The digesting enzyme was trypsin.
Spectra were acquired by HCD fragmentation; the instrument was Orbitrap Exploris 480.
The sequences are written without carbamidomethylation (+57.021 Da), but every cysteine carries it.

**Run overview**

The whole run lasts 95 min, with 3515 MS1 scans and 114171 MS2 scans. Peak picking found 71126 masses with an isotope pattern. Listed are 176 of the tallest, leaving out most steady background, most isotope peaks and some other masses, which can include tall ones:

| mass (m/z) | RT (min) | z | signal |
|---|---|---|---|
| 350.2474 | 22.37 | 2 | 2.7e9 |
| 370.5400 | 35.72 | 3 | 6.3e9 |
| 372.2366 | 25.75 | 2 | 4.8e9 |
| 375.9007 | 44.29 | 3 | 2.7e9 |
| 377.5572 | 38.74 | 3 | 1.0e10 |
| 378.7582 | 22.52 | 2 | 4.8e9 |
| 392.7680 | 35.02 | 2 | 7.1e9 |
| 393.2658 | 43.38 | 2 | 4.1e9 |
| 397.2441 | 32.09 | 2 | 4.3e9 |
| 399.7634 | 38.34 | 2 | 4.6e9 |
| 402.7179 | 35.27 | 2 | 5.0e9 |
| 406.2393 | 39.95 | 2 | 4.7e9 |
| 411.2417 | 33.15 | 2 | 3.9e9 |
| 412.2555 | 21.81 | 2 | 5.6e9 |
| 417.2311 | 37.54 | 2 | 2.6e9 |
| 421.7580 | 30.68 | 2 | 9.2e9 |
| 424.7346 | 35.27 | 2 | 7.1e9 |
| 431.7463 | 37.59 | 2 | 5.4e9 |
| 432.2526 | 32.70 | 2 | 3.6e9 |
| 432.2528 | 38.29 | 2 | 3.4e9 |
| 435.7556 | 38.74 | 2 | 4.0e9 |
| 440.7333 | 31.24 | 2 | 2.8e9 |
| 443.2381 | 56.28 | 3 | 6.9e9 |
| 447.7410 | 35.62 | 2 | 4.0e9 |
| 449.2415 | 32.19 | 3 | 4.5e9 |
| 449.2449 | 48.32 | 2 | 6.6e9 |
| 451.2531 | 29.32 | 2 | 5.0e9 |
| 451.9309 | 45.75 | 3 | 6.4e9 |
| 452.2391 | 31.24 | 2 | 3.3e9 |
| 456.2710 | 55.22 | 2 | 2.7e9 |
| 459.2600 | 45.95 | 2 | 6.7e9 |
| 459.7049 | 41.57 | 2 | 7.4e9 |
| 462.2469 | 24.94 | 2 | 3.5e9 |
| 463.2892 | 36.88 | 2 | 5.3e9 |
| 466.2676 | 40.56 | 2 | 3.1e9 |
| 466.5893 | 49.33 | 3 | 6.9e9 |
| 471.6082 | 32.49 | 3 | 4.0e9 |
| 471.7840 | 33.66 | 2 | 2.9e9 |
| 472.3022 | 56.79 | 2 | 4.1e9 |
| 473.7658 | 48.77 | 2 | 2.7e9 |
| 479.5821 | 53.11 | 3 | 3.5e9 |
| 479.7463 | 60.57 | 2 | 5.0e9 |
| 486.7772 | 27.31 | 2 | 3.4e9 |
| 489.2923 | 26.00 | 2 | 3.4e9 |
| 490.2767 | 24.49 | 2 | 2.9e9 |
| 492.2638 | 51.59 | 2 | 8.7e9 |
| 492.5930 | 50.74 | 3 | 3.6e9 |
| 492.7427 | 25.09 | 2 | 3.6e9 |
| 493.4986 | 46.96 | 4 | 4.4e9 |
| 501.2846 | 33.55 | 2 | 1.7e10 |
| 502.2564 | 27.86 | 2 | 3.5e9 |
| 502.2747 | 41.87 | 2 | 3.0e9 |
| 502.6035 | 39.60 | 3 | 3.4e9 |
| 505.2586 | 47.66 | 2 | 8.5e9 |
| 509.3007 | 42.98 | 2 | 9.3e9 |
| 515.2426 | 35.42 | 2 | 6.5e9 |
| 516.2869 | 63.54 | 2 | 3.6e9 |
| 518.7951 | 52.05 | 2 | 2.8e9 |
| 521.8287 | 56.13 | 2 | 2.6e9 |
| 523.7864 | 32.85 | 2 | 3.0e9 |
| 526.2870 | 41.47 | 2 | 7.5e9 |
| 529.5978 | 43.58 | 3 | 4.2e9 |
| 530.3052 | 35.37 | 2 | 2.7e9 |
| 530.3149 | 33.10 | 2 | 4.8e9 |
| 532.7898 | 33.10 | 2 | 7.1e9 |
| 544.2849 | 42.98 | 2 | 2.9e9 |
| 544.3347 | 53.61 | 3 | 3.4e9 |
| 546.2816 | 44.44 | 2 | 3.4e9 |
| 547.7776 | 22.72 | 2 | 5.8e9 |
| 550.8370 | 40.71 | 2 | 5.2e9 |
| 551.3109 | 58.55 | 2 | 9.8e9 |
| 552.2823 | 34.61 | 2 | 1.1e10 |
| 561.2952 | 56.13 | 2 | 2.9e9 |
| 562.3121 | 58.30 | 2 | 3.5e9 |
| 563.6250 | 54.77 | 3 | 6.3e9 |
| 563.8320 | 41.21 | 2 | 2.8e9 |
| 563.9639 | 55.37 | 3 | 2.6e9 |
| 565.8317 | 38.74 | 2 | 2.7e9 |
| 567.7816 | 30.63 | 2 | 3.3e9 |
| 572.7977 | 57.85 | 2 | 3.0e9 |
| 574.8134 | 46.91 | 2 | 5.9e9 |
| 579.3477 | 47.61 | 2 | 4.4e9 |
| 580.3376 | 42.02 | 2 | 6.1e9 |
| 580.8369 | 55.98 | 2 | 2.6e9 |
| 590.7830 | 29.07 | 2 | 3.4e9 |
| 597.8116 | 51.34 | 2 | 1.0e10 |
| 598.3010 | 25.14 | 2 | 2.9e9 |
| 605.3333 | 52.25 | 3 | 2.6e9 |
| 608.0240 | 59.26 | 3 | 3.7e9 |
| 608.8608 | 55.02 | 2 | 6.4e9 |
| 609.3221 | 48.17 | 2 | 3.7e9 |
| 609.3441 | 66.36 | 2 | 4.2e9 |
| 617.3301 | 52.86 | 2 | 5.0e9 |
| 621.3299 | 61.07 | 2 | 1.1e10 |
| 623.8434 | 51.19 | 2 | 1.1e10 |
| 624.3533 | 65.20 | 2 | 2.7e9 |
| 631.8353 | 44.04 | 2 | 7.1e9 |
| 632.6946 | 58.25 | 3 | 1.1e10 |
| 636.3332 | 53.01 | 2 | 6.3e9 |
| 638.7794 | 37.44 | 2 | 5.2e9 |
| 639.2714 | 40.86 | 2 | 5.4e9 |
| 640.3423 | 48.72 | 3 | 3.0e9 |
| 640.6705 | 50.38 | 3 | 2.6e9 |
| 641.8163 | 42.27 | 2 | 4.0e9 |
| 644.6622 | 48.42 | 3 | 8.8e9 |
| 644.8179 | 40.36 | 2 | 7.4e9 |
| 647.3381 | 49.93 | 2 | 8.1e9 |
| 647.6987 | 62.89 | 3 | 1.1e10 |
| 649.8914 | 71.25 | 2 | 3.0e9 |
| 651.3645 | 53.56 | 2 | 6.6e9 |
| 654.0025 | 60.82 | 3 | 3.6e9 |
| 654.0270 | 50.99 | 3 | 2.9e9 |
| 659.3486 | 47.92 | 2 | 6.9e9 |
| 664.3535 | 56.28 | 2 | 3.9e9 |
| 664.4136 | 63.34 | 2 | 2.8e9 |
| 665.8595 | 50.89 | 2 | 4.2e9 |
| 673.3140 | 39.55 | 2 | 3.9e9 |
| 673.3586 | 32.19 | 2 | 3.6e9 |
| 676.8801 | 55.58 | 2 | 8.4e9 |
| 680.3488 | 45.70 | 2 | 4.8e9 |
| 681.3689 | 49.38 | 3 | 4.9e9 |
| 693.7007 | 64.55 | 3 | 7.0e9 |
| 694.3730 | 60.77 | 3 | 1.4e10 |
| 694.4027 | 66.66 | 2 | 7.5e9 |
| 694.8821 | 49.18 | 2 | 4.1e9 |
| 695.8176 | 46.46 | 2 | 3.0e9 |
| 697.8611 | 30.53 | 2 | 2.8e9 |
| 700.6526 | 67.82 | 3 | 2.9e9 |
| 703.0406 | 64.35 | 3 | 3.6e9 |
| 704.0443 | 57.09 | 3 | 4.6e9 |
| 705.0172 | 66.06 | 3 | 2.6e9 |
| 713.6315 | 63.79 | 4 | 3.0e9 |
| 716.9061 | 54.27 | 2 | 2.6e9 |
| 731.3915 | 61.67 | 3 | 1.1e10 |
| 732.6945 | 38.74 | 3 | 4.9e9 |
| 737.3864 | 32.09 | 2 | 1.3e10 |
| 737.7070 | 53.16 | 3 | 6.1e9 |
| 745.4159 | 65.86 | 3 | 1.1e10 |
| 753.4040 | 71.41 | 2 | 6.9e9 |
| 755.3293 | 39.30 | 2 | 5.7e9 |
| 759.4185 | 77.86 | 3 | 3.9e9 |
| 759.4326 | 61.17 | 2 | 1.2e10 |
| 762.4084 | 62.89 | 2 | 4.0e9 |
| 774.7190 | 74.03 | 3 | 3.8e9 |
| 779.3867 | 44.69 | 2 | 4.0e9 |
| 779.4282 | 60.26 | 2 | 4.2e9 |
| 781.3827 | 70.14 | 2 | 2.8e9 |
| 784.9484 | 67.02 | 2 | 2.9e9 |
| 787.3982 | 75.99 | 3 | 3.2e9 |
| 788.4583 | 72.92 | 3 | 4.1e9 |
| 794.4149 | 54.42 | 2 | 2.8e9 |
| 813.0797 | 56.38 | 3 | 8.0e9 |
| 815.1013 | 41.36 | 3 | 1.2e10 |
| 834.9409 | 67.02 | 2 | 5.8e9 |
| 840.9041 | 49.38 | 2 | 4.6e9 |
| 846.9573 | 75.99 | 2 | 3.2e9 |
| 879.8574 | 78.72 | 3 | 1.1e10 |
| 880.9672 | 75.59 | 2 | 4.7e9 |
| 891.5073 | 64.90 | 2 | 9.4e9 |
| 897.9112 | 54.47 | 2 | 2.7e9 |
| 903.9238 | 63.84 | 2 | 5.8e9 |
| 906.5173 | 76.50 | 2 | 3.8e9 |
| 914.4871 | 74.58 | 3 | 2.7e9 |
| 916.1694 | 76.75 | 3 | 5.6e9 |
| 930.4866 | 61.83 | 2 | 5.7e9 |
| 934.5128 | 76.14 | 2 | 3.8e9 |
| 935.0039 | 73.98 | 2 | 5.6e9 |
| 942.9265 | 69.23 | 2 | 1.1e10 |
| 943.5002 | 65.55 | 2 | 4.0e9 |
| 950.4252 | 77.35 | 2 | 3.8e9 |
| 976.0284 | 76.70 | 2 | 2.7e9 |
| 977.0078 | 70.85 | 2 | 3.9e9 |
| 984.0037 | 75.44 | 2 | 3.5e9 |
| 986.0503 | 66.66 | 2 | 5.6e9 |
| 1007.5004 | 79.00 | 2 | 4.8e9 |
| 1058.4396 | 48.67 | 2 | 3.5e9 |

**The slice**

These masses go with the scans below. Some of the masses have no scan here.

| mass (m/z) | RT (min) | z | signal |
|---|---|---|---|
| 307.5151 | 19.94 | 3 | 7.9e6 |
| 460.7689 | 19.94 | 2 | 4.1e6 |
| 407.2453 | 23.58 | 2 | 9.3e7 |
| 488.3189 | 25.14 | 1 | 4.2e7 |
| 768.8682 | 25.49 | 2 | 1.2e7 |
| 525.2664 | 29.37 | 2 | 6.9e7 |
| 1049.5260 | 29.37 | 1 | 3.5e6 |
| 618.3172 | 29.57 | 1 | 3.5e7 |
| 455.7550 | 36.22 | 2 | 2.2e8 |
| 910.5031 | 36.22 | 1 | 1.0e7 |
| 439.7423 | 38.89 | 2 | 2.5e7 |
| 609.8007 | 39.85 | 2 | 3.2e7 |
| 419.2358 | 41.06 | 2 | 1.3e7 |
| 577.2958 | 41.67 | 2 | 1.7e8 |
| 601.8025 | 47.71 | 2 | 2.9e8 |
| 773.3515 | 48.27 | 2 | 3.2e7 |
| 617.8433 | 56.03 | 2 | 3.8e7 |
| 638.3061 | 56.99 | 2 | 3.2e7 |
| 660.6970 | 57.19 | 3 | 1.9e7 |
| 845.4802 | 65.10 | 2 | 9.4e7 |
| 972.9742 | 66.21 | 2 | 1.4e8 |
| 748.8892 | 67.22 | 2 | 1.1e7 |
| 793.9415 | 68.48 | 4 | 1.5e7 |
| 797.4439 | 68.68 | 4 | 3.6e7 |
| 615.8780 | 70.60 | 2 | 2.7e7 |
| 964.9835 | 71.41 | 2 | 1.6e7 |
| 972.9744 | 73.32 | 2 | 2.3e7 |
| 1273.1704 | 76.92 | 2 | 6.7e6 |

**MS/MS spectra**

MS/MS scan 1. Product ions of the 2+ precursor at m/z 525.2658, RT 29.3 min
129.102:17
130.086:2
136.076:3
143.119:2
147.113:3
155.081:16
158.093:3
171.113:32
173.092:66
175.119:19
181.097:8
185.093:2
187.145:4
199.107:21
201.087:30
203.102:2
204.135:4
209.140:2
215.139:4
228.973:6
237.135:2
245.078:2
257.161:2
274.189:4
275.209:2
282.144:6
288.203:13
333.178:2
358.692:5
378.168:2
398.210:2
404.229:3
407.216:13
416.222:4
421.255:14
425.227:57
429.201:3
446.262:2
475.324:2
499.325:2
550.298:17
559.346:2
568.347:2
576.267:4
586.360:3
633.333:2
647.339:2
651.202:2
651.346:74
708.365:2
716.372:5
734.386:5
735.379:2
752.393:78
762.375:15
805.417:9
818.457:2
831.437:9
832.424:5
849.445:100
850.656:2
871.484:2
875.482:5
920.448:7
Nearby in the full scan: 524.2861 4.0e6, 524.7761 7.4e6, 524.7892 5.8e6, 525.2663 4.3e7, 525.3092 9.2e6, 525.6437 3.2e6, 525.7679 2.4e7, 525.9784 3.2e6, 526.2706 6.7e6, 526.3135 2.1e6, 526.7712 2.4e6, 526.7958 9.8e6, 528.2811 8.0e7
Assigned peaks: y1-NH3 (158.093) | PT-CO internal (171.113) | a2 (173.092) | y1 (175.119) | PT-H2O internal (181.097) | TT-H2O internal (185.093) | PT internal (199.107) | b2 (201.087) | TT internal (203.102) | y2-NH3 (257.161) | y2 (274.189) | TEF internal (378.168) | y3-NH3 (404.229) | y7-H2O^2 (416.222) | y3 (421.255) | y7^2 (425.227) | EPTT internal (429.201) | y4 (550.298) | PTTEF internal (576.267) | y5-H2O (633.333) | y5 (651.346) | y6-H2O (734.386) | y6 (752.393) | y7-H2O (831.437) | y7-NH3 (832.424) | y7 (849.445)
Best candidate: AEPTTEFVR (confidence 99%)
Looks chimeric with: KTIGVSIGDEVTVKK, charge 3, m/z 525.31; its peaks: y1 (147.113) | y2 (275.209) | y4 (475.324) | b5 (499.325) | b6 (586.360) | y7 (818.457) | b9 (871.484) | y8 (875.482)

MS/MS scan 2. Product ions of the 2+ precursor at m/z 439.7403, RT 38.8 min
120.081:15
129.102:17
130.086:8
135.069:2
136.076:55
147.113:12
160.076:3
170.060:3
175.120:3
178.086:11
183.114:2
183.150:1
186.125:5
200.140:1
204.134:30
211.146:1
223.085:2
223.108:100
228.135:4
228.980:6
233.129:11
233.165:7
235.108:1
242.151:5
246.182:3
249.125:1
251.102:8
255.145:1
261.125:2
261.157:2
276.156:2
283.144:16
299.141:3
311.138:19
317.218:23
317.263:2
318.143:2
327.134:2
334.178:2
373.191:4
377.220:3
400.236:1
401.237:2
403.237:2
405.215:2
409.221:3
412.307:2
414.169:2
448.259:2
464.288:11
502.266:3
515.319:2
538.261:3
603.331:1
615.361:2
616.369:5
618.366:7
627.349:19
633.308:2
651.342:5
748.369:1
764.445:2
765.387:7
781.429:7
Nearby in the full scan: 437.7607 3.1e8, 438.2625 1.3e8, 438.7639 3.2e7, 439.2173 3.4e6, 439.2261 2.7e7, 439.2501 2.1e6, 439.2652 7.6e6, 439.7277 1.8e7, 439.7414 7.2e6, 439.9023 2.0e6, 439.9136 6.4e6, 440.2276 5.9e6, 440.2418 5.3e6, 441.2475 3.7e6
Assigned peaks: y1-H2O (129.102) | y1-NH3 (130.086) | imm Y (136.076) | y1 (147.113) | a2 (233.129) | GLA internal (242.151) | y2 (246.182) | b2 (261.125) | b3 (318.143) | YGL internal (334.178) | GLAM internal (373.191) | y3 (377.220) | YGLA internal (405.215) | y4 (448.259) | b5 (502.266) | y6 (618.366) | b6 (633.308) | y7 (781.429)
Best candidate: PYGLAMVK (confidence 90%)

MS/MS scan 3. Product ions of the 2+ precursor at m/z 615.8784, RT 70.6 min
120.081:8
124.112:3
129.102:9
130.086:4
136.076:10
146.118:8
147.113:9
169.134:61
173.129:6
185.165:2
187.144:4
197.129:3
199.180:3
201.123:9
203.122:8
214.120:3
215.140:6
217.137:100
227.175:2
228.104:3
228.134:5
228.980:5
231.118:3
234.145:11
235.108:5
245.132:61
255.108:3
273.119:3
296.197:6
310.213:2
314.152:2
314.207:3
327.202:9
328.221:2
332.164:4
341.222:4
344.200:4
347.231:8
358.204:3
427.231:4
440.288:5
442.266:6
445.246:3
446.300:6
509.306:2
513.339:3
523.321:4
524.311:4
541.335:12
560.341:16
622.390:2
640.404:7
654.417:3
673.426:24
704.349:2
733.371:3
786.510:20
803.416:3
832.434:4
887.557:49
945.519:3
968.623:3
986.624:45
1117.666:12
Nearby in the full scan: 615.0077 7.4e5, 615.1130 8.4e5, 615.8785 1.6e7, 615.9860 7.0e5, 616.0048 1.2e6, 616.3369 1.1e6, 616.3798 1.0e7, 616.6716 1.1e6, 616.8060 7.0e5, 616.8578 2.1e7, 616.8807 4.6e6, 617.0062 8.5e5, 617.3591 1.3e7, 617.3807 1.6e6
Assigned peaks: y1-H2O (129.102) | y1-NH3 (130.086) | y1 (147.113) | VT-CO internal (173.129) | TL-CO internal (187.144) | TL-H2O internal (197.129) | LL-CO internal (199.180) | VT internal (201.123) | MV-CO internal (203.122) | NV internal (214.120) | TL internal (215.140) | a2 (217.137) | LL internal (227.175) | LN internal (228.134) | MV internal (231.118) | y2 (234.145) | b2 (245.132) | VTL-H2O internal (296.197) | TLL-H2O internal (310.213) | MVT-H2O internal (314.152) | VTL internal (314.207) | LNV internal (327.202) | TLL internal (328.221) | MVT internal (332.164) | LLN internal (341.222) | b3 (344.200) | y3 (347.231) | LLNV internal (440.288) | TLLN internal (442.266) | b4 (445.246) | y4 (446.300) | y5 (560.341) | y6 (673.426) | y7 (786.510) | y8 (887.557) | y9-H2O (968.623) | y9 (986.624) | y10 (1117.666)
Best candidate: IMVTLLNVLSK (confidence 99%)

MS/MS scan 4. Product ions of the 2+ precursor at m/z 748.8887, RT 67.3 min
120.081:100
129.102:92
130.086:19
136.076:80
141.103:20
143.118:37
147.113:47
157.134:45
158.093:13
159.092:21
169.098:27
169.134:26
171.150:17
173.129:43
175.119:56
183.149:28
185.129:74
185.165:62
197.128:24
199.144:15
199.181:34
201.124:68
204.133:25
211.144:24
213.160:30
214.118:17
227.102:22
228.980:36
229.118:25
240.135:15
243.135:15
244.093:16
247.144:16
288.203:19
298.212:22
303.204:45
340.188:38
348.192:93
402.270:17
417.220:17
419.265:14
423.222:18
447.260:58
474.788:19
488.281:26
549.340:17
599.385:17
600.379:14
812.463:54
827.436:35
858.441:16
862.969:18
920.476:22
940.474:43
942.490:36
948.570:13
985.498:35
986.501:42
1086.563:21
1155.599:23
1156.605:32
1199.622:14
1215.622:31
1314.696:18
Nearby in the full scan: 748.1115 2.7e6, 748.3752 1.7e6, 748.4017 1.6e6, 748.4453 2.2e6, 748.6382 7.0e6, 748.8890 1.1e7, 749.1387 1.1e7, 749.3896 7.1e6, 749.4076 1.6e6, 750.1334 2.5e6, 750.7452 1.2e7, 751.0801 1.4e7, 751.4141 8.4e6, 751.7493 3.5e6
Assigned peaks: none
Best candidate: no confident match

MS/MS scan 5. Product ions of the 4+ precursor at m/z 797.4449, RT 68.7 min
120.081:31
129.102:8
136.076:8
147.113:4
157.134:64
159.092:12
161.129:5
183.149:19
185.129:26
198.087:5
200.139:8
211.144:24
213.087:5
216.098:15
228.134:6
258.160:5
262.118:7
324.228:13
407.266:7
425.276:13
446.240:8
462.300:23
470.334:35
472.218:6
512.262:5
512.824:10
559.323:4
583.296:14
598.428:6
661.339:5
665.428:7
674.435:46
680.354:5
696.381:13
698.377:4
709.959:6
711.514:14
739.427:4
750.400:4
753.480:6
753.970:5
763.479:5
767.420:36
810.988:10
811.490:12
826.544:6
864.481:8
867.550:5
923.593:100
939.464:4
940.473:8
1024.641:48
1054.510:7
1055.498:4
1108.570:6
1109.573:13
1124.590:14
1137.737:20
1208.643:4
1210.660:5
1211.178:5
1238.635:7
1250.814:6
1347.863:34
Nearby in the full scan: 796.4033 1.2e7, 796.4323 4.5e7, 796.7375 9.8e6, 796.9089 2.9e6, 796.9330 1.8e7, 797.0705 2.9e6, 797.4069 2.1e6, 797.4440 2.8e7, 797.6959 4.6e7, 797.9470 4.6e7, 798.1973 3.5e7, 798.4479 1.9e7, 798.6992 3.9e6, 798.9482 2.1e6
Assigned peaks: imm F (120.081) | imm Y (136.076) | a2 (157.134) | y1 (161.129) | PL-CO internal (183.149) | b2 (185.129) | NT-H2O internal (198.087) | NI-CO internal (200.139) | PL internal (211.144) | PD internal (213.087) | NT internal (216.098) | NI internal (228.134) | FN internal (262.118) | PLL internal (324.228) | PLLT internal (425.276) | b4 (446.240) | y8^2 (462.300) | y4 (470.334) | PPYN internal (472.218) | FNIH internal (512.262) | y9^2 (512.824) | b5 (559.323) | y5 (598.428) | b12-H2O^2 (661.339) | y12-H2O^2 (665.428) | y12^2 (674.435) | b6 (696.381) | y13^2 (709.959) | y6 (711.514) | a7 (739.427) | b7-NH3 (750.400) | b7 (767.420) | y15^2 (810.988) | y15^2 isotope (811.490) | y7 (826.544) | b8 (864.481) | y8 (923.593) | y9 (1024.641) | b10 (1124.590) | b11 (1238.635) | y11 (1250.814) | y12 (1347.863)
Best candidate: AIFNIHAPPYNTNLDSAPLLTPDLKPVIK(me) (confidence 20%); alternatively AIFNIHAPPYNTNLDSAPLLTPDLK(me)PVIK (confidence 5%); alternatively anything else (confidence 75%)
These differ only in where the modification sits.

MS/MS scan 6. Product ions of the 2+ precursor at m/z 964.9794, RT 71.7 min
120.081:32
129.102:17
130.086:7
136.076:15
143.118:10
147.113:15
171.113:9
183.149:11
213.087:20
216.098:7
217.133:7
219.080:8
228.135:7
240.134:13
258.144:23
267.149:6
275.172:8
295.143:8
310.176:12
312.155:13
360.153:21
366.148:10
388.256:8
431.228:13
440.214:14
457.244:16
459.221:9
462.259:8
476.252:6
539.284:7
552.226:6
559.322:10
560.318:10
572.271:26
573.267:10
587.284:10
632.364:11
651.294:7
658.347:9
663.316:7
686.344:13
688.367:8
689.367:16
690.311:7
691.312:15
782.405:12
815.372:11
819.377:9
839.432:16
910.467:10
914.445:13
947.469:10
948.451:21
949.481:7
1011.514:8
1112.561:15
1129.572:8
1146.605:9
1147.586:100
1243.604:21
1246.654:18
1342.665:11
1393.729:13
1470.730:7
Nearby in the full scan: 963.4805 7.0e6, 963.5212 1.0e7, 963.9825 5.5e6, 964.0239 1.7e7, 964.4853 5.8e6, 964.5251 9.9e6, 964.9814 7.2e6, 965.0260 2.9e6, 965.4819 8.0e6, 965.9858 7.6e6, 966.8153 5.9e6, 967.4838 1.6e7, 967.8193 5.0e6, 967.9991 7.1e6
Assigned peaks: imm F (120.081) | y1-H2O (129.102) | y1-NH3 (130.086) | imm Y (136.076) | y1 (147.113) | a2 (217.133) | y2 (310.176) | PDV internal (312.155) | b3 (360.153) | a4 (431.228) | y3-NH3 (440.214) | y3 (457.244) | b4 (459.221) | PDVQV internal (539.284) | y4 (572.271) | b5 (587.284) | b6 (686.344) | y6 (782.405) | y7 (839.432) | y8 (910.467) | y9 (1011.514) | y10 (1112.561) | y11 (1243.604) | y12 (1342.665) | y13 (1470.730)
Best candidate: FPDVQVMTTAGPIDFYK (confidence 99%)

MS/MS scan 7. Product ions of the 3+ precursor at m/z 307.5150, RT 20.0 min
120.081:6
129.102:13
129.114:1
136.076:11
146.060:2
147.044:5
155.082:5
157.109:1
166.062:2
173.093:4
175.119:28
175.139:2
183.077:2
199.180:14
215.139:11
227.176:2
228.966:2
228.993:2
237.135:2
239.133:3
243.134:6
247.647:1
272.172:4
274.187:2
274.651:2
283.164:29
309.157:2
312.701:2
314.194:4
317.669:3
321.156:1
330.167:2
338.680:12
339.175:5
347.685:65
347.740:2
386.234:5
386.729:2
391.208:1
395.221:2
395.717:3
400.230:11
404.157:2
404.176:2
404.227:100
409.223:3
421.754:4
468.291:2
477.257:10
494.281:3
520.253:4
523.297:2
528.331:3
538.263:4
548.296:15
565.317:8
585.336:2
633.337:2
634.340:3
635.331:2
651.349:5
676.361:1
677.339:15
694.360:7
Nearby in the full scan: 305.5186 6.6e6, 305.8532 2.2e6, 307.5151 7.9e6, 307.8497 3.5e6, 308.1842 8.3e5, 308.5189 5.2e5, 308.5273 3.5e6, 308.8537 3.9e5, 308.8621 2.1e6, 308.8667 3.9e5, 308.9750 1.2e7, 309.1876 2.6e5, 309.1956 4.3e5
Assigned peaks: imm R (129.114) | imm Y (136.076) | y1-H2O (157.109) | y1 (175.119) | a2 (199.180) | IE-CO internal (215.139) | b2 (227.176) | y3-NH3^2 (239.133) | IE internal (243.134) | y3^2 (247.647) | y4-NH3^2 (274.651) | y4^2 (283.164) | y2-NH3 (314.194) | y5-H2O^2 (338.680) | y5-NH3^2 (339.175) | y5^2 (347.685) | AYR internal (391.208) | y6-H2O^2 (395.221) | y6-NH3^2 (395.717) | y6^2 (404.227) | y3-NH3 (477.257) | y3 (494.281) | EAYR internal (520.253) | y4-NH3 (548.296) | y4 (565.317) | y5-NH3 (677.339) | y5 (694.360)
Best candidate: IIEAYRR (confidence 99%)

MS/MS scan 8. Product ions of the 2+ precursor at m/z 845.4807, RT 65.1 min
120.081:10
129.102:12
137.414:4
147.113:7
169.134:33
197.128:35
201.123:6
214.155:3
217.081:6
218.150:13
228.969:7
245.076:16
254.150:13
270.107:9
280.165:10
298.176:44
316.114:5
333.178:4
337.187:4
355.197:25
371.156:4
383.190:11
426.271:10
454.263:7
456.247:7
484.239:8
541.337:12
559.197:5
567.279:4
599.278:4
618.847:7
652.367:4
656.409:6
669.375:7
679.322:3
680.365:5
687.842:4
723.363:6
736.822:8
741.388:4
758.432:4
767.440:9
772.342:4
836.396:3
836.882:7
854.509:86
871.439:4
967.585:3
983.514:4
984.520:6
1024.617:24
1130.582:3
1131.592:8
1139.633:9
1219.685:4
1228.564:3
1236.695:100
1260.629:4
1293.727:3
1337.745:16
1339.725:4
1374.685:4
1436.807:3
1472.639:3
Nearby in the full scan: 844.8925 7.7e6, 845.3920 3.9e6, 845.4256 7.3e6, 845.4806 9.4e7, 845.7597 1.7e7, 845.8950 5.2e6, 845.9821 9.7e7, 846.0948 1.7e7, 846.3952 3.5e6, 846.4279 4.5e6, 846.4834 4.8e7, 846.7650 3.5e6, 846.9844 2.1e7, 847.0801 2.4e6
Assigned peaks: a2 (129.102) | VP-CO internal (169.134) | VP internal (197.128) | VT internal (201.123) | b3 (254.150) | PDG internal (270.107) | PVT-H2O internal (280.165) | PVT internal (298.176) | TPDG internal (371.156) | PDGI internal (383.190) | a5 (426.271) | b5 (454.263) | y5-H2O (541.337) | PVTPDG internal (567.279) | y12^2 (618.847) | y6 (656.409) | y13^2 (669.375) | b8 (723.363) | y15-H2O^2 (758.432) | y15^2 (767.440) | y8 (854.509) | y9 (967.585) | y10 (1024.617) | b12 (1131.592) | y11 (1139.633) | y12-NH3 (1219.685) | y12 (1236.695) | y13 (1337.745) | y14 (1436.807)
Best candidate: GVPVTPDGIPTPALLSR (confidence 99%)

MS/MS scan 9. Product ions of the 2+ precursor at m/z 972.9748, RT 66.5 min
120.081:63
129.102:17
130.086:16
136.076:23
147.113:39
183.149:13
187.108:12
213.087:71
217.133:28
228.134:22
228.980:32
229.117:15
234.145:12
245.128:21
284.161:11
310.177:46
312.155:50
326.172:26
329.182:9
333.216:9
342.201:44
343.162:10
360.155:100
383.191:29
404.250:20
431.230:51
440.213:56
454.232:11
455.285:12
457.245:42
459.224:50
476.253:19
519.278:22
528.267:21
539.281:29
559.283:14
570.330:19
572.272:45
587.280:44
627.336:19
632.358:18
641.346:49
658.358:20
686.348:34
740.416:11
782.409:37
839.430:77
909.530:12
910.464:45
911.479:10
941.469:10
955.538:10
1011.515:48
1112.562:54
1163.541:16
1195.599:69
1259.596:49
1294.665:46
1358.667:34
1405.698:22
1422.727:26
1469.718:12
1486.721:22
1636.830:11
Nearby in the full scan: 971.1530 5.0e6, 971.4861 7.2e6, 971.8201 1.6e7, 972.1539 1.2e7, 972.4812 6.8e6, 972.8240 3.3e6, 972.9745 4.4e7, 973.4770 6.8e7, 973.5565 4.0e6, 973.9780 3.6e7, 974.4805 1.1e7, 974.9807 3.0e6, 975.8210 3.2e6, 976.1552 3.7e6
Against scan 6, this peptide measures about 15.99 Da heavier. The peaks in common include scan 6's y2, y3, y4, y6, y7, y8, y9 and y10. Shifted by that mass: that scan's y11 to 1259.596, y12 to 1358.667, y13 to 1486.721.
Assigned peaks: imm F (120.081) | y1-H2O (129.102) | y1-NH3 (130.086) | imm Y (136.076) | y1 (147.113) | PD internal (213.087) | a2 (217.133) | VQ internal (228.134) | ID internal (229.117) | b2 (245.128) | y2 (310.177) | PDV internal (312.155) | PID internal (326.172) | DVQ internal (343.162) | b3 (360.155) | GPID internal (383.191) | a4 (431.230) | y3-NH3 (440.213) | y3 (457.245) | b4 (459.224) | PDVQV internal (539.281) | a5 (559.283) | y4 (572.272) | b5 (587.280) | a6 (658.358) | b6 (686.348) | y6 (782.409) | y7 (839.430) | y8 (910.464) | y9 (1011.515) | y10 (1112.562) | b11 (1163.541) | y11-CH4SO (1195.599) | y11 (1259.596) | y12-CH4SO (1294.665) | y12 (1358.667) | y13-CH4SO (1422.727) | y13 (1486.721) | y15-CH4SO (1636.830)
Best candidate: FPDVQVM(ox)TTAGPIDFYK (confidence 99%)

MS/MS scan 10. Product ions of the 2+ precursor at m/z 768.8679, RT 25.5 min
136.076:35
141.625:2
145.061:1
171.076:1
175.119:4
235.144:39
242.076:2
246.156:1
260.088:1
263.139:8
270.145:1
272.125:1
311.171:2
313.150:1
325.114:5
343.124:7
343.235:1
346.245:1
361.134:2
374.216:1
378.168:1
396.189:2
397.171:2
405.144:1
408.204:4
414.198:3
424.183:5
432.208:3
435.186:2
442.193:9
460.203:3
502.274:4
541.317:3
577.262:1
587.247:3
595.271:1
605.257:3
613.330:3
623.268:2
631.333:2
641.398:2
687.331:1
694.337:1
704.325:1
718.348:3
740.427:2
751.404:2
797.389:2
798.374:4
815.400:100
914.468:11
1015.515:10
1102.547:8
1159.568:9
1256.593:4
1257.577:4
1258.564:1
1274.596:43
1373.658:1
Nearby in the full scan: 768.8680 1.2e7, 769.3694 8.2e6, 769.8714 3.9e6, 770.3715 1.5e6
Assigned peaks: imm Y (136.076) | GS internal (145.061) | y1 (175.119) | a2 (235.144) | N(deam)GS-H2O internal (242.076) | y2 (246.156) | N(deam)GS internal (260.088) | b2 (263.139) | VN(deam)G internal (272.125) | N(deam)GST internal (361.134) | y3 (374.216) | b3 (378.168) | y7^2 (408.204) | b4 (435.186) | PSEQ internal (442.193) | y4 (502.274) | a6 (595.271) | b6-H2O (605.257) | b6 (623.268) | y13^2 (687.331) | b7-H2O (704.325) | y6 (718.348) | y7-H2O (797.389) | y7-NH3 (798.374) | y7 (815.400) | y8 (914.468) | y9 (1015.515) | y10 (1102.547) | y11 (1159.568) | y12-H2O (1256.593) | y12-NH3 (1257.577) | y12 (1274.596) | y13 (1373.658)
Best candidate: YVN(deam)GSTVPSEQQAR (confidence 99%)

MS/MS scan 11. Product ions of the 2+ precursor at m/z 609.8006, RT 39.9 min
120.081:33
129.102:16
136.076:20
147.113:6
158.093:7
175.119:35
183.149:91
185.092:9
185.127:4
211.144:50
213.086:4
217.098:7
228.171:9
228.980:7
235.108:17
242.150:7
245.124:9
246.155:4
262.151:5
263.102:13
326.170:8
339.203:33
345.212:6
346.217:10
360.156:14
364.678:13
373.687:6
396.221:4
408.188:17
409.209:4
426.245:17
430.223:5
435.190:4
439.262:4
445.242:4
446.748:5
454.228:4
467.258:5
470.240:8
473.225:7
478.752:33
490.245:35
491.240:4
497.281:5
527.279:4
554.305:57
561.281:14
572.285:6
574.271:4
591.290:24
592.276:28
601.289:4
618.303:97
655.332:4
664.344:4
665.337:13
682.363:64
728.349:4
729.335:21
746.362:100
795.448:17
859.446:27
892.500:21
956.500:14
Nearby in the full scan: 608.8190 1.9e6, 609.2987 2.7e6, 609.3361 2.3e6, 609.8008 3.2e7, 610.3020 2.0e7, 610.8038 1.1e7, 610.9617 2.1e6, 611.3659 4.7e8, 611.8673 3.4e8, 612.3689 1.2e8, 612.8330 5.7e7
Assigned peaks: imm F (120.081) | y1-NH3 (158.093) | y1 (175.119) | PL-CO internal (183.149) | DP-CO internal (185.092) | PL internal (211.144) | DP internal (213.086) | a2 (235.108) | LQ internal (242.150) | y2 (246.155) | b2 (263.102) | DPL internal (326.170) | PLQ internal (339.203) | b3 (360.156) | y7^2 (373.687) | PLQG internal (396.221) | y4-CH4SO (426.245) | y8^2 (430.223) | DPLQ internal (454.228) | PLQGA internal (467.258) | y9-NH3^2 (470.240) | y9^2 (478.752) | y4 (490.245) | y5-CH4SO (497.281) | y6-CH4SO (554.305) | y5 (561.281) | y6 (618.303) | y7-CH4SO (682.363) | y7-NH3 (729.335) | y7 (746.362) | y8-CH4SO (795.448) | y8 (859.446) | y9-CH4SO (892.500) | y9 (956.500)
Best candidate: FDPLQGAPM(ox)AR (confidence 99%)

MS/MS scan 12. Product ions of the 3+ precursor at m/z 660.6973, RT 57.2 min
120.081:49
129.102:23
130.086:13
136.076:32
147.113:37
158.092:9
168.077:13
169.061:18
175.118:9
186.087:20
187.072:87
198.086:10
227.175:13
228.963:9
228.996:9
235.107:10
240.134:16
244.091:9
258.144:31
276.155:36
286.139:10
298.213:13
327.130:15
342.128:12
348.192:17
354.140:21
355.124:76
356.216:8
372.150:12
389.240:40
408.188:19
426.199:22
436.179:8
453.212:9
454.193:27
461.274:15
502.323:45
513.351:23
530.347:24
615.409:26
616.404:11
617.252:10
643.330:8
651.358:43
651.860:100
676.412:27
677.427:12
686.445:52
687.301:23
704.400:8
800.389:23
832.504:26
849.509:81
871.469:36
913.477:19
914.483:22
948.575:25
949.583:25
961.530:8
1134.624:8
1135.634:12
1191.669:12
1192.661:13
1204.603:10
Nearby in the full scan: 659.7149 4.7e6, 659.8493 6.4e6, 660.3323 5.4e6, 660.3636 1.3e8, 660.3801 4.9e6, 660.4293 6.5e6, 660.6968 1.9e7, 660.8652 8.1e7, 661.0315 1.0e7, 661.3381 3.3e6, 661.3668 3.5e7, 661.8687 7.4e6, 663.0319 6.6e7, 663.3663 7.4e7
Assigned peaks: imm F (120.081) | y1-H2O (129.102) | y1-NH3 (130.086) | imm Y (136.076) | y1 (147.113) | y4 (513.351) | b4 (530.347) | b11-H2O^2 (643.330) | y5 (676.412) | y7 (832.504) | b7 (871.469) | b10 (1204.603)
Best candidate: RLFLPEDFEGVYPLRK isolated at M+1 (confidence 99%)

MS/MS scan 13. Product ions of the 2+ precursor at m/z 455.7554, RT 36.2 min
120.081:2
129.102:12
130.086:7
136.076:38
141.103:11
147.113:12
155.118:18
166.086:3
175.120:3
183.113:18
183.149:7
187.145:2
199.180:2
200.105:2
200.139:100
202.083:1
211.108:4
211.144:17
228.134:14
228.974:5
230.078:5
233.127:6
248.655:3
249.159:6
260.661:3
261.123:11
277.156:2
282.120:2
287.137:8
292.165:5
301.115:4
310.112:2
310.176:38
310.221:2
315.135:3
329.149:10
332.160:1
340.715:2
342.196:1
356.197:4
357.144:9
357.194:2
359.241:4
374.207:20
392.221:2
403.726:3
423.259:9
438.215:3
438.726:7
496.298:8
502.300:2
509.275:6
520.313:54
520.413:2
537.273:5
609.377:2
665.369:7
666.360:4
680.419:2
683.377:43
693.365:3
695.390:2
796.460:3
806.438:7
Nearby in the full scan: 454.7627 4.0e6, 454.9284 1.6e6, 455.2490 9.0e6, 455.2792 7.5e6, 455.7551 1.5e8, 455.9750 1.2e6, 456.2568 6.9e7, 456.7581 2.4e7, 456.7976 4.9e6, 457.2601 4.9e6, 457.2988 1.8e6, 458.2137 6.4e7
Assigned peaks: y1-H2O (129.102) | y1-NH3 (130.086) | imm Y (136.076) | y1 (147.113) | PL-CO internal (183.149) | a2 (200.139) | b2-NH3 (211.108) | PL internal (211.144) | b2 (228.134) | YP-CO internal (233.127) | IY-CO internal (249.159) | y4^2 (260.661) | YP internal (261.123) | IY internal (277.156) | y2-H2O (292.165) | y2 (310.176) | IYP internal (374.207) | y3 (423.259) | y4-H2O (502.300) | y4 (520.313) | YPLY internal (537.273) | y5 (683.377) | y6 (796.460)
Best candidate: NIYPLYK (confidence 99%)

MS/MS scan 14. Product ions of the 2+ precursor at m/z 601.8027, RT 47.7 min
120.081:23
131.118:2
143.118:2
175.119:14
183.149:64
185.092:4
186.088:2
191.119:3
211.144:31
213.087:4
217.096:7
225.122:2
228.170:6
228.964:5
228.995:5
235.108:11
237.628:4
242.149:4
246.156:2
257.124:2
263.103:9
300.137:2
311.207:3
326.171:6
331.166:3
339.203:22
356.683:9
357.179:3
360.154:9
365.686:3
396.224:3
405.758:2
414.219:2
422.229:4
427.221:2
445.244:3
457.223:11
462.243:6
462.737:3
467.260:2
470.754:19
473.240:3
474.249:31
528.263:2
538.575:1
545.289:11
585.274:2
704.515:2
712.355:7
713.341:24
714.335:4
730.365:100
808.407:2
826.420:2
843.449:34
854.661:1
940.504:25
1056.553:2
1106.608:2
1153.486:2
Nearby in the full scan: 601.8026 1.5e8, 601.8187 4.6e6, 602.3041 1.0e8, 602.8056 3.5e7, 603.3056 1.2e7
Compared with scan 11, this peptide measures about 16.00 Da lighter. Shared peaks include scan 11's b2, b3, y1 and y2. Moved by the same mass, divided by the ion's charge: that scan's y4 to 474.249, y5 to 545.289, y7 to 730.365, y7^2 to 365.686, y8 to 843.449.
Assigned peaks: imm F (120.081) | y1 (175.119) | PL-CO internal (183.149) | DP-CO internal (185.092) | QG internal (186.088) | PL internal (211.144) | DP internal (213.087) | a2 (235.108) | LQ internal (242.149) | y2 (246.156) | QGA internal (257.124) | b2 (263.103) | APM internal (300.137) | DPL internal (326.171) | PLQ internal (339.203) | b3 (360.154) | y7^2 (365.686) | PLQG internal (396.224) | y8^2 (422.229) | a4 (445.244) | y4-NH3 (457.223) | y9-NH3^2 (462.243) | PLQGA internal (467.260) | y9^2 (470.754) | b4 (473.240) | y4 (474.249) | y10^2 (528.263) | y5 (545.289) | y7-NH3 (713.341) | y7 (730.365) | b8-H2O (808.407) | y8 (843.449) | y9 (940.504)
Best candidate: FDPLQGAPMAR (confidence 99%)

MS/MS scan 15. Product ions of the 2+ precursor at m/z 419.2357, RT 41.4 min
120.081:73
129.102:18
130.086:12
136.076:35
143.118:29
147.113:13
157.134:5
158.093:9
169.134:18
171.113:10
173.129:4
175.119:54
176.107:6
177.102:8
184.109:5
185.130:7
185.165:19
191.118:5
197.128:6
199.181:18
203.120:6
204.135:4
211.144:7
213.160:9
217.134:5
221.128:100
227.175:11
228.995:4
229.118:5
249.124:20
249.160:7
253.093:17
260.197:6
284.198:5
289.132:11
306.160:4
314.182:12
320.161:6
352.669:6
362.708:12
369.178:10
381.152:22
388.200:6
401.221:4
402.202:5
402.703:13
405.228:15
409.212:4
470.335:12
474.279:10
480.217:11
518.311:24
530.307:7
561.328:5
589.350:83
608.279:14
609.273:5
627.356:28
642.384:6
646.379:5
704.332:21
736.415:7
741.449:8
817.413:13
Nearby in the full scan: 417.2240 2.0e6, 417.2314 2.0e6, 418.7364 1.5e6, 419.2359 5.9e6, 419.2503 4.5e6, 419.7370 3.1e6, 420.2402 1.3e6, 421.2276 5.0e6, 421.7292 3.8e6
Assigned peaks: imm F (120.081) | AI-CO internal (157.134) | y1-NH3 (158.093) | y1 (175.119) | AI internal (185.130) | IV-CO internal (185.165) | IV internal (213.160) | a2 (221.128) | b2 (249.124) | AIV internal (284.198) | y2-NH3 (289.132) | y2 (306.160) | b3 (320.161) | y3-NH3 (388.200) | y3 (405.228) | y4 (518.311) | y5 (589.350) | y6 (736.415)
Best candidate: TFAIVMR (confidence 99%)

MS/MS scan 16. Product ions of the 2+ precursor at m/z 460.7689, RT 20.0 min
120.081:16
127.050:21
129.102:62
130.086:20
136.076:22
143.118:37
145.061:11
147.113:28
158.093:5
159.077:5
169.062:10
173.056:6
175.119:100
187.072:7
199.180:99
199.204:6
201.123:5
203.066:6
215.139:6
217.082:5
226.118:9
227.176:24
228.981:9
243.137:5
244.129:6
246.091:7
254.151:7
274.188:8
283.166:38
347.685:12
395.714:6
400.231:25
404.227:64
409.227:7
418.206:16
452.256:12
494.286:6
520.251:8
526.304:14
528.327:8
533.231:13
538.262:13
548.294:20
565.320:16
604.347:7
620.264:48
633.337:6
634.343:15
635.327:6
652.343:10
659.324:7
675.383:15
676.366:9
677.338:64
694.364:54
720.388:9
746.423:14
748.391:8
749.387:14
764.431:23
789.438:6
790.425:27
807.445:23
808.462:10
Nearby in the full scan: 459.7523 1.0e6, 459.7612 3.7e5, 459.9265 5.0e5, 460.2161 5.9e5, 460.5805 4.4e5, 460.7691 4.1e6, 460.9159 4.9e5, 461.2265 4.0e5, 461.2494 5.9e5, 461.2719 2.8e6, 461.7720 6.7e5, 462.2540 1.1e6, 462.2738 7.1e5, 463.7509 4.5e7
The same neutral mass as scan 7, at another charge and at about the same time. The peaks in common include scan 7's b2, y1, y3, y4, y4^2, y5, y5^2 and y6^2.
Assigned peaks: imm Y (136.076) | y1-NH3 (158.093) | y1 (175.119) | a2 (199.180) | IE-CO internal (215.139) | b2 (227.176) | IE internal (243.137) | y4^2 (283.166) | y5^2 (347.685) | y6-NH3^2 (395.714) | y6^2 (404.227) | precursor-NH3^2 (452.256) | y3 (494.286) | EAYR internal (520.251) | y4-NH3 (548.294) | y4 (565.320) | y5-NH3 (677.338) | y5 (694.364) | b6 (746.423) | y6-H2O (789.438) | y6-NH3 (790.425) | y6 (807.445)
Best candidate: IIEAYRR (confidence 98%)

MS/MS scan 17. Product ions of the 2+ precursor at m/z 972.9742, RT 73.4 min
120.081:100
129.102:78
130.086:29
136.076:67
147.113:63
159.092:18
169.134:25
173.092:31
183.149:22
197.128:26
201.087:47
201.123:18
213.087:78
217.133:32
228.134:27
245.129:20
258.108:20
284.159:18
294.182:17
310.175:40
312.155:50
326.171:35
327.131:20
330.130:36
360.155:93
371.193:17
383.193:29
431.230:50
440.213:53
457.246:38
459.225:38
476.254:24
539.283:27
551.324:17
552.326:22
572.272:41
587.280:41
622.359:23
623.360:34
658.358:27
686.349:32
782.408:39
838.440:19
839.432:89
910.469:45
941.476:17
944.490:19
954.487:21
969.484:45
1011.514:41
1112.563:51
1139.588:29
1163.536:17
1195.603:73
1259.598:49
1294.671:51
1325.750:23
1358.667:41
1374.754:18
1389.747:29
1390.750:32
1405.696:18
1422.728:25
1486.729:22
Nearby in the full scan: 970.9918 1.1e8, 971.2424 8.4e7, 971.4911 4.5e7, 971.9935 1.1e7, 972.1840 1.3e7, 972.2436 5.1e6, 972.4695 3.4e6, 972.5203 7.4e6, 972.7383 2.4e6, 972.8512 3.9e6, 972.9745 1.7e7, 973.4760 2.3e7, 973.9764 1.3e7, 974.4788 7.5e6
Same precursor as scan 9, but 7 min later. Shared peaks include scan 9's y6, y7, y8, y9, y10, y11, y12 and y13.
Assigned peaks: imm F (120.081) | y1-H2O (129.102) | y1-NH3 (130.086) | imm Y (136.076) | y1 (147.113) | TA internal (173.092) | PD internal (213.087) | a2 (217.133) | VQ internal (228.134) | b2 (245.129) | y2 (310.175) | PDV internal (312.155) | PID internal (326.171) | b3 (360.155) | GPID internal (383.193) | a4 (431.230) | y3-NH3 (440.213) | y3 (457.246) | b4 (459.225) | PDVQV internal (539.283) | y4 (572.272) | b5 (587.280) | a6 (658.358) | b6 (686.349) | y6 (782.408) | y7 (839.432) | y8 (910.469) | y9 (1011.514) | y10 (1112.563) | b11 (1163.536) | y11-CH4SO (1195.603) | y11 (1259.598) | y12-CH4SO (1294.671) | y12 (1358.667) | y13-CH4SO (1422.728) | y13 (1486.729)
Best candidate: FPDVQVM(ox)TTAGPIDFYK (confidence 99%)

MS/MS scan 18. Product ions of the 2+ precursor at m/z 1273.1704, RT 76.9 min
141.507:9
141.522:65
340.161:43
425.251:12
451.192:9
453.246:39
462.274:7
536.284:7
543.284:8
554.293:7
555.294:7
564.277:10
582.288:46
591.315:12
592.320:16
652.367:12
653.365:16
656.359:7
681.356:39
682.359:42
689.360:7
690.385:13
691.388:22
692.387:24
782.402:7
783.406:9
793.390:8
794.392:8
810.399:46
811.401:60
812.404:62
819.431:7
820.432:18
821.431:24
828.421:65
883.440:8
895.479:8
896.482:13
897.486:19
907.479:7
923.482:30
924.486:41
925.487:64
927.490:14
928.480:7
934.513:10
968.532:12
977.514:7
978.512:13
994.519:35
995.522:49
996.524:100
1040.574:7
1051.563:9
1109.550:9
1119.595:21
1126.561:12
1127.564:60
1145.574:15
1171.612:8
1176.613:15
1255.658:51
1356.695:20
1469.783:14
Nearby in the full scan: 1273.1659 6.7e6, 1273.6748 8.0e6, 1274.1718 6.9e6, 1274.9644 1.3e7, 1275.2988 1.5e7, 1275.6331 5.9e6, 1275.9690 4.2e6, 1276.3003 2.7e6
Assigned peaks: b5 (543.284) | b6 (656.359) | b8-H2O (782.402) | y7-NH3 (811.401) | y7-NH3 isotope (812.404) | y7 (828.421) | y8 (927.490) | y9 (1040.574) | y10 (1171.612) | y12 (1356.695) | y13 (1469.783)
Best candidate: IVESNLGSYILGQMIVPQLEEGR (confidence 90%)

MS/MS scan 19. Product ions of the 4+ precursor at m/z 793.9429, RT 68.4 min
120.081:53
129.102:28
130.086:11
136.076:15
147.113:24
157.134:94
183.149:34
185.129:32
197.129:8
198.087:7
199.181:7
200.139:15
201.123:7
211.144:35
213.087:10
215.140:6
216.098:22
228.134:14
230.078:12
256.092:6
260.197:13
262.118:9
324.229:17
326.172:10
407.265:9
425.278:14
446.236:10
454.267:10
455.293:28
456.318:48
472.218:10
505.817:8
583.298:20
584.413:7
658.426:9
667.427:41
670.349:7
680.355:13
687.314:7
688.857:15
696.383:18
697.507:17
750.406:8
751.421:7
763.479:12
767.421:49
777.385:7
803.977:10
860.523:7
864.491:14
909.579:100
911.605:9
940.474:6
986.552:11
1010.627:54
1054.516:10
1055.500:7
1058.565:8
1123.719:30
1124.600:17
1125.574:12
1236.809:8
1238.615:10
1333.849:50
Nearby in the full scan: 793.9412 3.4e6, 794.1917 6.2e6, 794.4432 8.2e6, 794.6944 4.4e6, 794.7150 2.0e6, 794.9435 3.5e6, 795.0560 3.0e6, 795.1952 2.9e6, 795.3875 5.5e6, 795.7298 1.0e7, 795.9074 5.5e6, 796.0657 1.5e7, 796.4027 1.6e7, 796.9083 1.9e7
Assigned peaks: imm F (120.081) | y1-H2O (129.102) | y1-NH3 (130.086) | imm Y (136.076) | y1 (147.113) | a2 (157.134) | PL-CO internal (183.149) | b2 (185.129) | PV internal (197.129) | NT-H2O internal (198.087) | NI-CO internal (200.139) | PL internal (211.144) | PD internal (213.087) | LT internal (215.140) | NT internal (216.098) | NI internal (228.134) | y2 (260.197) | FN internal (262.118) | PLL internal (324.229) | PDL internal (326.172) | PLLT internal (425.278) | b4 (446.236) | PDLK internal (454.267) | y8^2 (455.293) | y4 (456.318) | PPYN internal (472.218) | y9^2 (505.817) | y5 (584.413) | y12-H2O^2 (658.426) | y12^2 (667.427) | b12^2 (670.349) | PPYNTN internal (687.314) | b6 (696.383) | b7 (767.421) | y15^2 (803.977) | y16^2 (860.523) | y8 (909.579) | y9 (1010.627) | y10 (1123.719) | b10 (1124.600) | y12 (1333.849)
Best candidate: AIFNIHAPPYNTNLDSAPLLTPDLKPVIK (confidence 99%)

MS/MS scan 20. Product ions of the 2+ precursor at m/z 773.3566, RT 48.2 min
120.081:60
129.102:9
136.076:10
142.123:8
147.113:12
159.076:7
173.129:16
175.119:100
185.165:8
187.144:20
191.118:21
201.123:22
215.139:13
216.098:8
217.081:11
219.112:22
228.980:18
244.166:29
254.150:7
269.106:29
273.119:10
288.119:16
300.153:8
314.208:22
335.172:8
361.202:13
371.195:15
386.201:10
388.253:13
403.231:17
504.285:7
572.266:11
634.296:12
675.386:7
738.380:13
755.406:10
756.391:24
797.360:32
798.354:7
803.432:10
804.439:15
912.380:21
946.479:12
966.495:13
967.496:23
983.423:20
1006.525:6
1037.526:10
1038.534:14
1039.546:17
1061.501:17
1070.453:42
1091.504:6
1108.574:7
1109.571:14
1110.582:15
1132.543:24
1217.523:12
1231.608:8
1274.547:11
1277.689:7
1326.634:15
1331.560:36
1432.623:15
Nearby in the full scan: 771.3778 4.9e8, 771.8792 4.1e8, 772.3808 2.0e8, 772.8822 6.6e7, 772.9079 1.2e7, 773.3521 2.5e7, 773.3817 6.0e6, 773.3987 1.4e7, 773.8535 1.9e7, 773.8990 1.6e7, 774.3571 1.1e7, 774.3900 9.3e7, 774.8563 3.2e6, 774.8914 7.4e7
Assigned peaks: imm F (120.081) | imm Y (136.076) | TG internal (159.076) | y1 (175.119) | a2 (187.144) | b2 (215.139) | TGG internal (216.098) | SE internal (217.081) | a3 (244.166) | b3-H2O (254.150) | y2 (361.202) | y5 (634.296) | y6 (797.360) | y7 (912.380) | y8 (983.423) | y9 (1070.453) | y10 (1217.523) | y11 (1274.547) | y12 (1331.560) | y13 (1432.623)
Best candidate: ITGGFSADYGSEWR (confidence 90%)

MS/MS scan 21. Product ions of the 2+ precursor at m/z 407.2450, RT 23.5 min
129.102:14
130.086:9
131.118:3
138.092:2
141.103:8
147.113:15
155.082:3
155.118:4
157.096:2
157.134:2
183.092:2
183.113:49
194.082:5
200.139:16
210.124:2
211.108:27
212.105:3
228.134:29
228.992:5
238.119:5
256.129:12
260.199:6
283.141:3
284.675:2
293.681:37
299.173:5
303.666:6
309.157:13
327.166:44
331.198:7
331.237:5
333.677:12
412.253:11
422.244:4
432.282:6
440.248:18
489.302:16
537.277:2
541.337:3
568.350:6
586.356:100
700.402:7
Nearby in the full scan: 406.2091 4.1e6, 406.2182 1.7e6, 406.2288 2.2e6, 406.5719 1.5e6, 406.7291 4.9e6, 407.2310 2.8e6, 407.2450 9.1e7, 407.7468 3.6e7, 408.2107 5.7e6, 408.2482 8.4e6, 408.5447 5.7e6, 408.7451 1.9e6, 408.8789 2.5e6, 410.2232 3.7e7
Assigned peaks: y1-H2O (129.102) | y1-NH3 (130.086) | y1 (147.113) | PG internal (155.082) | a2 (200.139) | b2-H2O (210.124) | b2-NH3 (211.108) | NP internal (212.105) | b2 (228.134) | PGT-H2O internal (238.119) | PGT internal (256.129) | y2 (260.199) | y6-H2O^2 (284.675) | y6^2 (293.681) | PGTA internal (327.166) | y3 (331.237) | y4 (432.282) | PGTAI internal (440.248) | y5 (489.302) | y6-H2O (568.350) | y6 (586.356) | y7 (700.402)
Best candidate: LNPGTAIK (confidence 99%)

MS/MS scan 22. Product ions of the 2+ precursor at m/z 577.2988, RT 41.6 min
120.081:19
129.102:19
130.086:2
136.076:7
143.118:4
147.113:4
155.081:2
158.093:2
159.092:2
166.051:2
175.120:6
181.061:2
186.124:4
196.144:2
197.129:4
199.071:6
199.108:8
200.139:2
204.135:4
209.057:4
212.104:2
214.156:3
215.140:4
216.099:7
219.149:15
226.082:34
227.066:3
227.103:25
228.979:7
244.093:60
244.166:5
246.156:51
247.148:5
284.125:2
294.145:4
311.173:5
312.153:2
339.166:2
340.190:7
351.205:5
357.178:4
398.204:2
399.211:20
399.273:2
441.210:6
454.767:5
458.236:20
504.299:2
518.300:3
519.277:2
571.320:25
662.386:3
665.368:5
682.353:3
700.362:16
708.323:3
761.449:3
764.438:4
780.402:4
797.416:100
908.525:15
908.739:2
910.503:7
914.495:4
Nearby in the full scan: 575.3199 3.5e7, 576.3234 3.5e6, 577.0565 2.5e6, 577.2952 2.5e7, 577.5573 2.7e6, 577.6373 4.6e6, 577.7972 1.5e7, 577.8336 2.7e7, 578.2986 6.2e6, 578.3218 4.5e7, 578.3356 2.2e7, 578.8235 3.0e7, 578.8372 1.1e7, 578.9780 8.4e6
Assigned peaks: y1-NH3 (158.093) | y1 (175.120) | PE-CO internal (199.108) | a2 (216.099) | b2-H2O (226.082) | b2-NH3 (227.066) | PE internal (227.103) | b2 (244.093) | y2 (246.156) | PDA internal (284.125) | b3-H2O (339.166) | LPE internal (340.190) | b3 (357.178) | y7^2 (399.211) | y4-NH3 (441.210) | y4 (458.236) | y5 (571.320) | y6-H2O (682.353) | y6 (700.362) | y7 (797.416) | y8 (910.503)
Best candidate: ENLPELPDAR (confidence 99%)

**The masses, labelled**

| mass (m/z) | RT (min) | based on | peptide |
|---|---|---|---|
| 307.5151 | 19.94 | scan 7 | IIEAYRR |
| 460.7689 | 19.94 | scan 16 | IIEAYRR |
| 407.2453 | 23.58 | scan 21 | LNPGTAIK |
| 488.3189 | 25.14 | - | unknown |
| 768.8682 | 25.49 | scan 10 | YVN(deam)GSTVPSEQQAR |
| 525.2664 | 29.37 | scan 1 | AEPTTEFVR |
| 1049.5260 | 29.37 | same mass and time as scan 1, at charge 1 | AEPTTEFVR |
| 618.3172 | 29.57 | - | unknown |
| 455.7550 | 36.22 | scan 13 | NIYPLYK |
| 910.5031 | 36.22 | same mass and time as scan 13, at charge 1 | NIYPLYK |
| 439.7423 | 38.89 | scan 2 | PYGLAMVK |
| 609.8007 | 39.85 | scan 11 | FDPLQGAPM(ox)AR |
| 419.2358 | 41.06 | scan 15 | TFAIVMR |
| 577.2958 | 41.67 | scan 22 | ENLPELPDAR |
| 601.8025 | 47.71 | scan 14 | FDPLQGAPMAR |
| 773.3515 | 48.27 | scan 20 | ITGGFSADYGSEWR |
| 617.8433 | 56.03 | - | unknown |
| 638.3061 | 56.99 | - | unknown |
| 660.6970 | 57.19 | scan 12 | RLFLPEDFEGVYPLRK isolated at M+1 |
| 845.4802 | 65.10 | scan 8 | GVPVTPDGIPTPALLSR |
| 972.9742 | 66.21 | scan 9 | FPDVQVM(ox)TTAGPIDFYK |
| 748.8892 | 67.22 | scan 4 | unknown |
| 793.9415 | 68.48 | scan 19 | AIFNIHAPPYNTNLDSAPLLTPDLKPVIK |
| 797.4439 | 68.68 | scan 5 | AIFNIHAPPYNTNLDSAPLLTPDLKPVIK(me) (only a guess) |
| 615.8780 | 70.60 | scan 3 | IMVTLLNVLSK |
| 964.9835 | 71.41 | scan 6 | FPDVQVMTTAGPIDFYK |
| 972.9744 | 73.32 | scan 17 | FPDVQVM(ox)TTAGPIDFYK |
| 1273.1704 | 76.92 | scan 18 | IVESNLGSYILGQMIVPQLEEGR |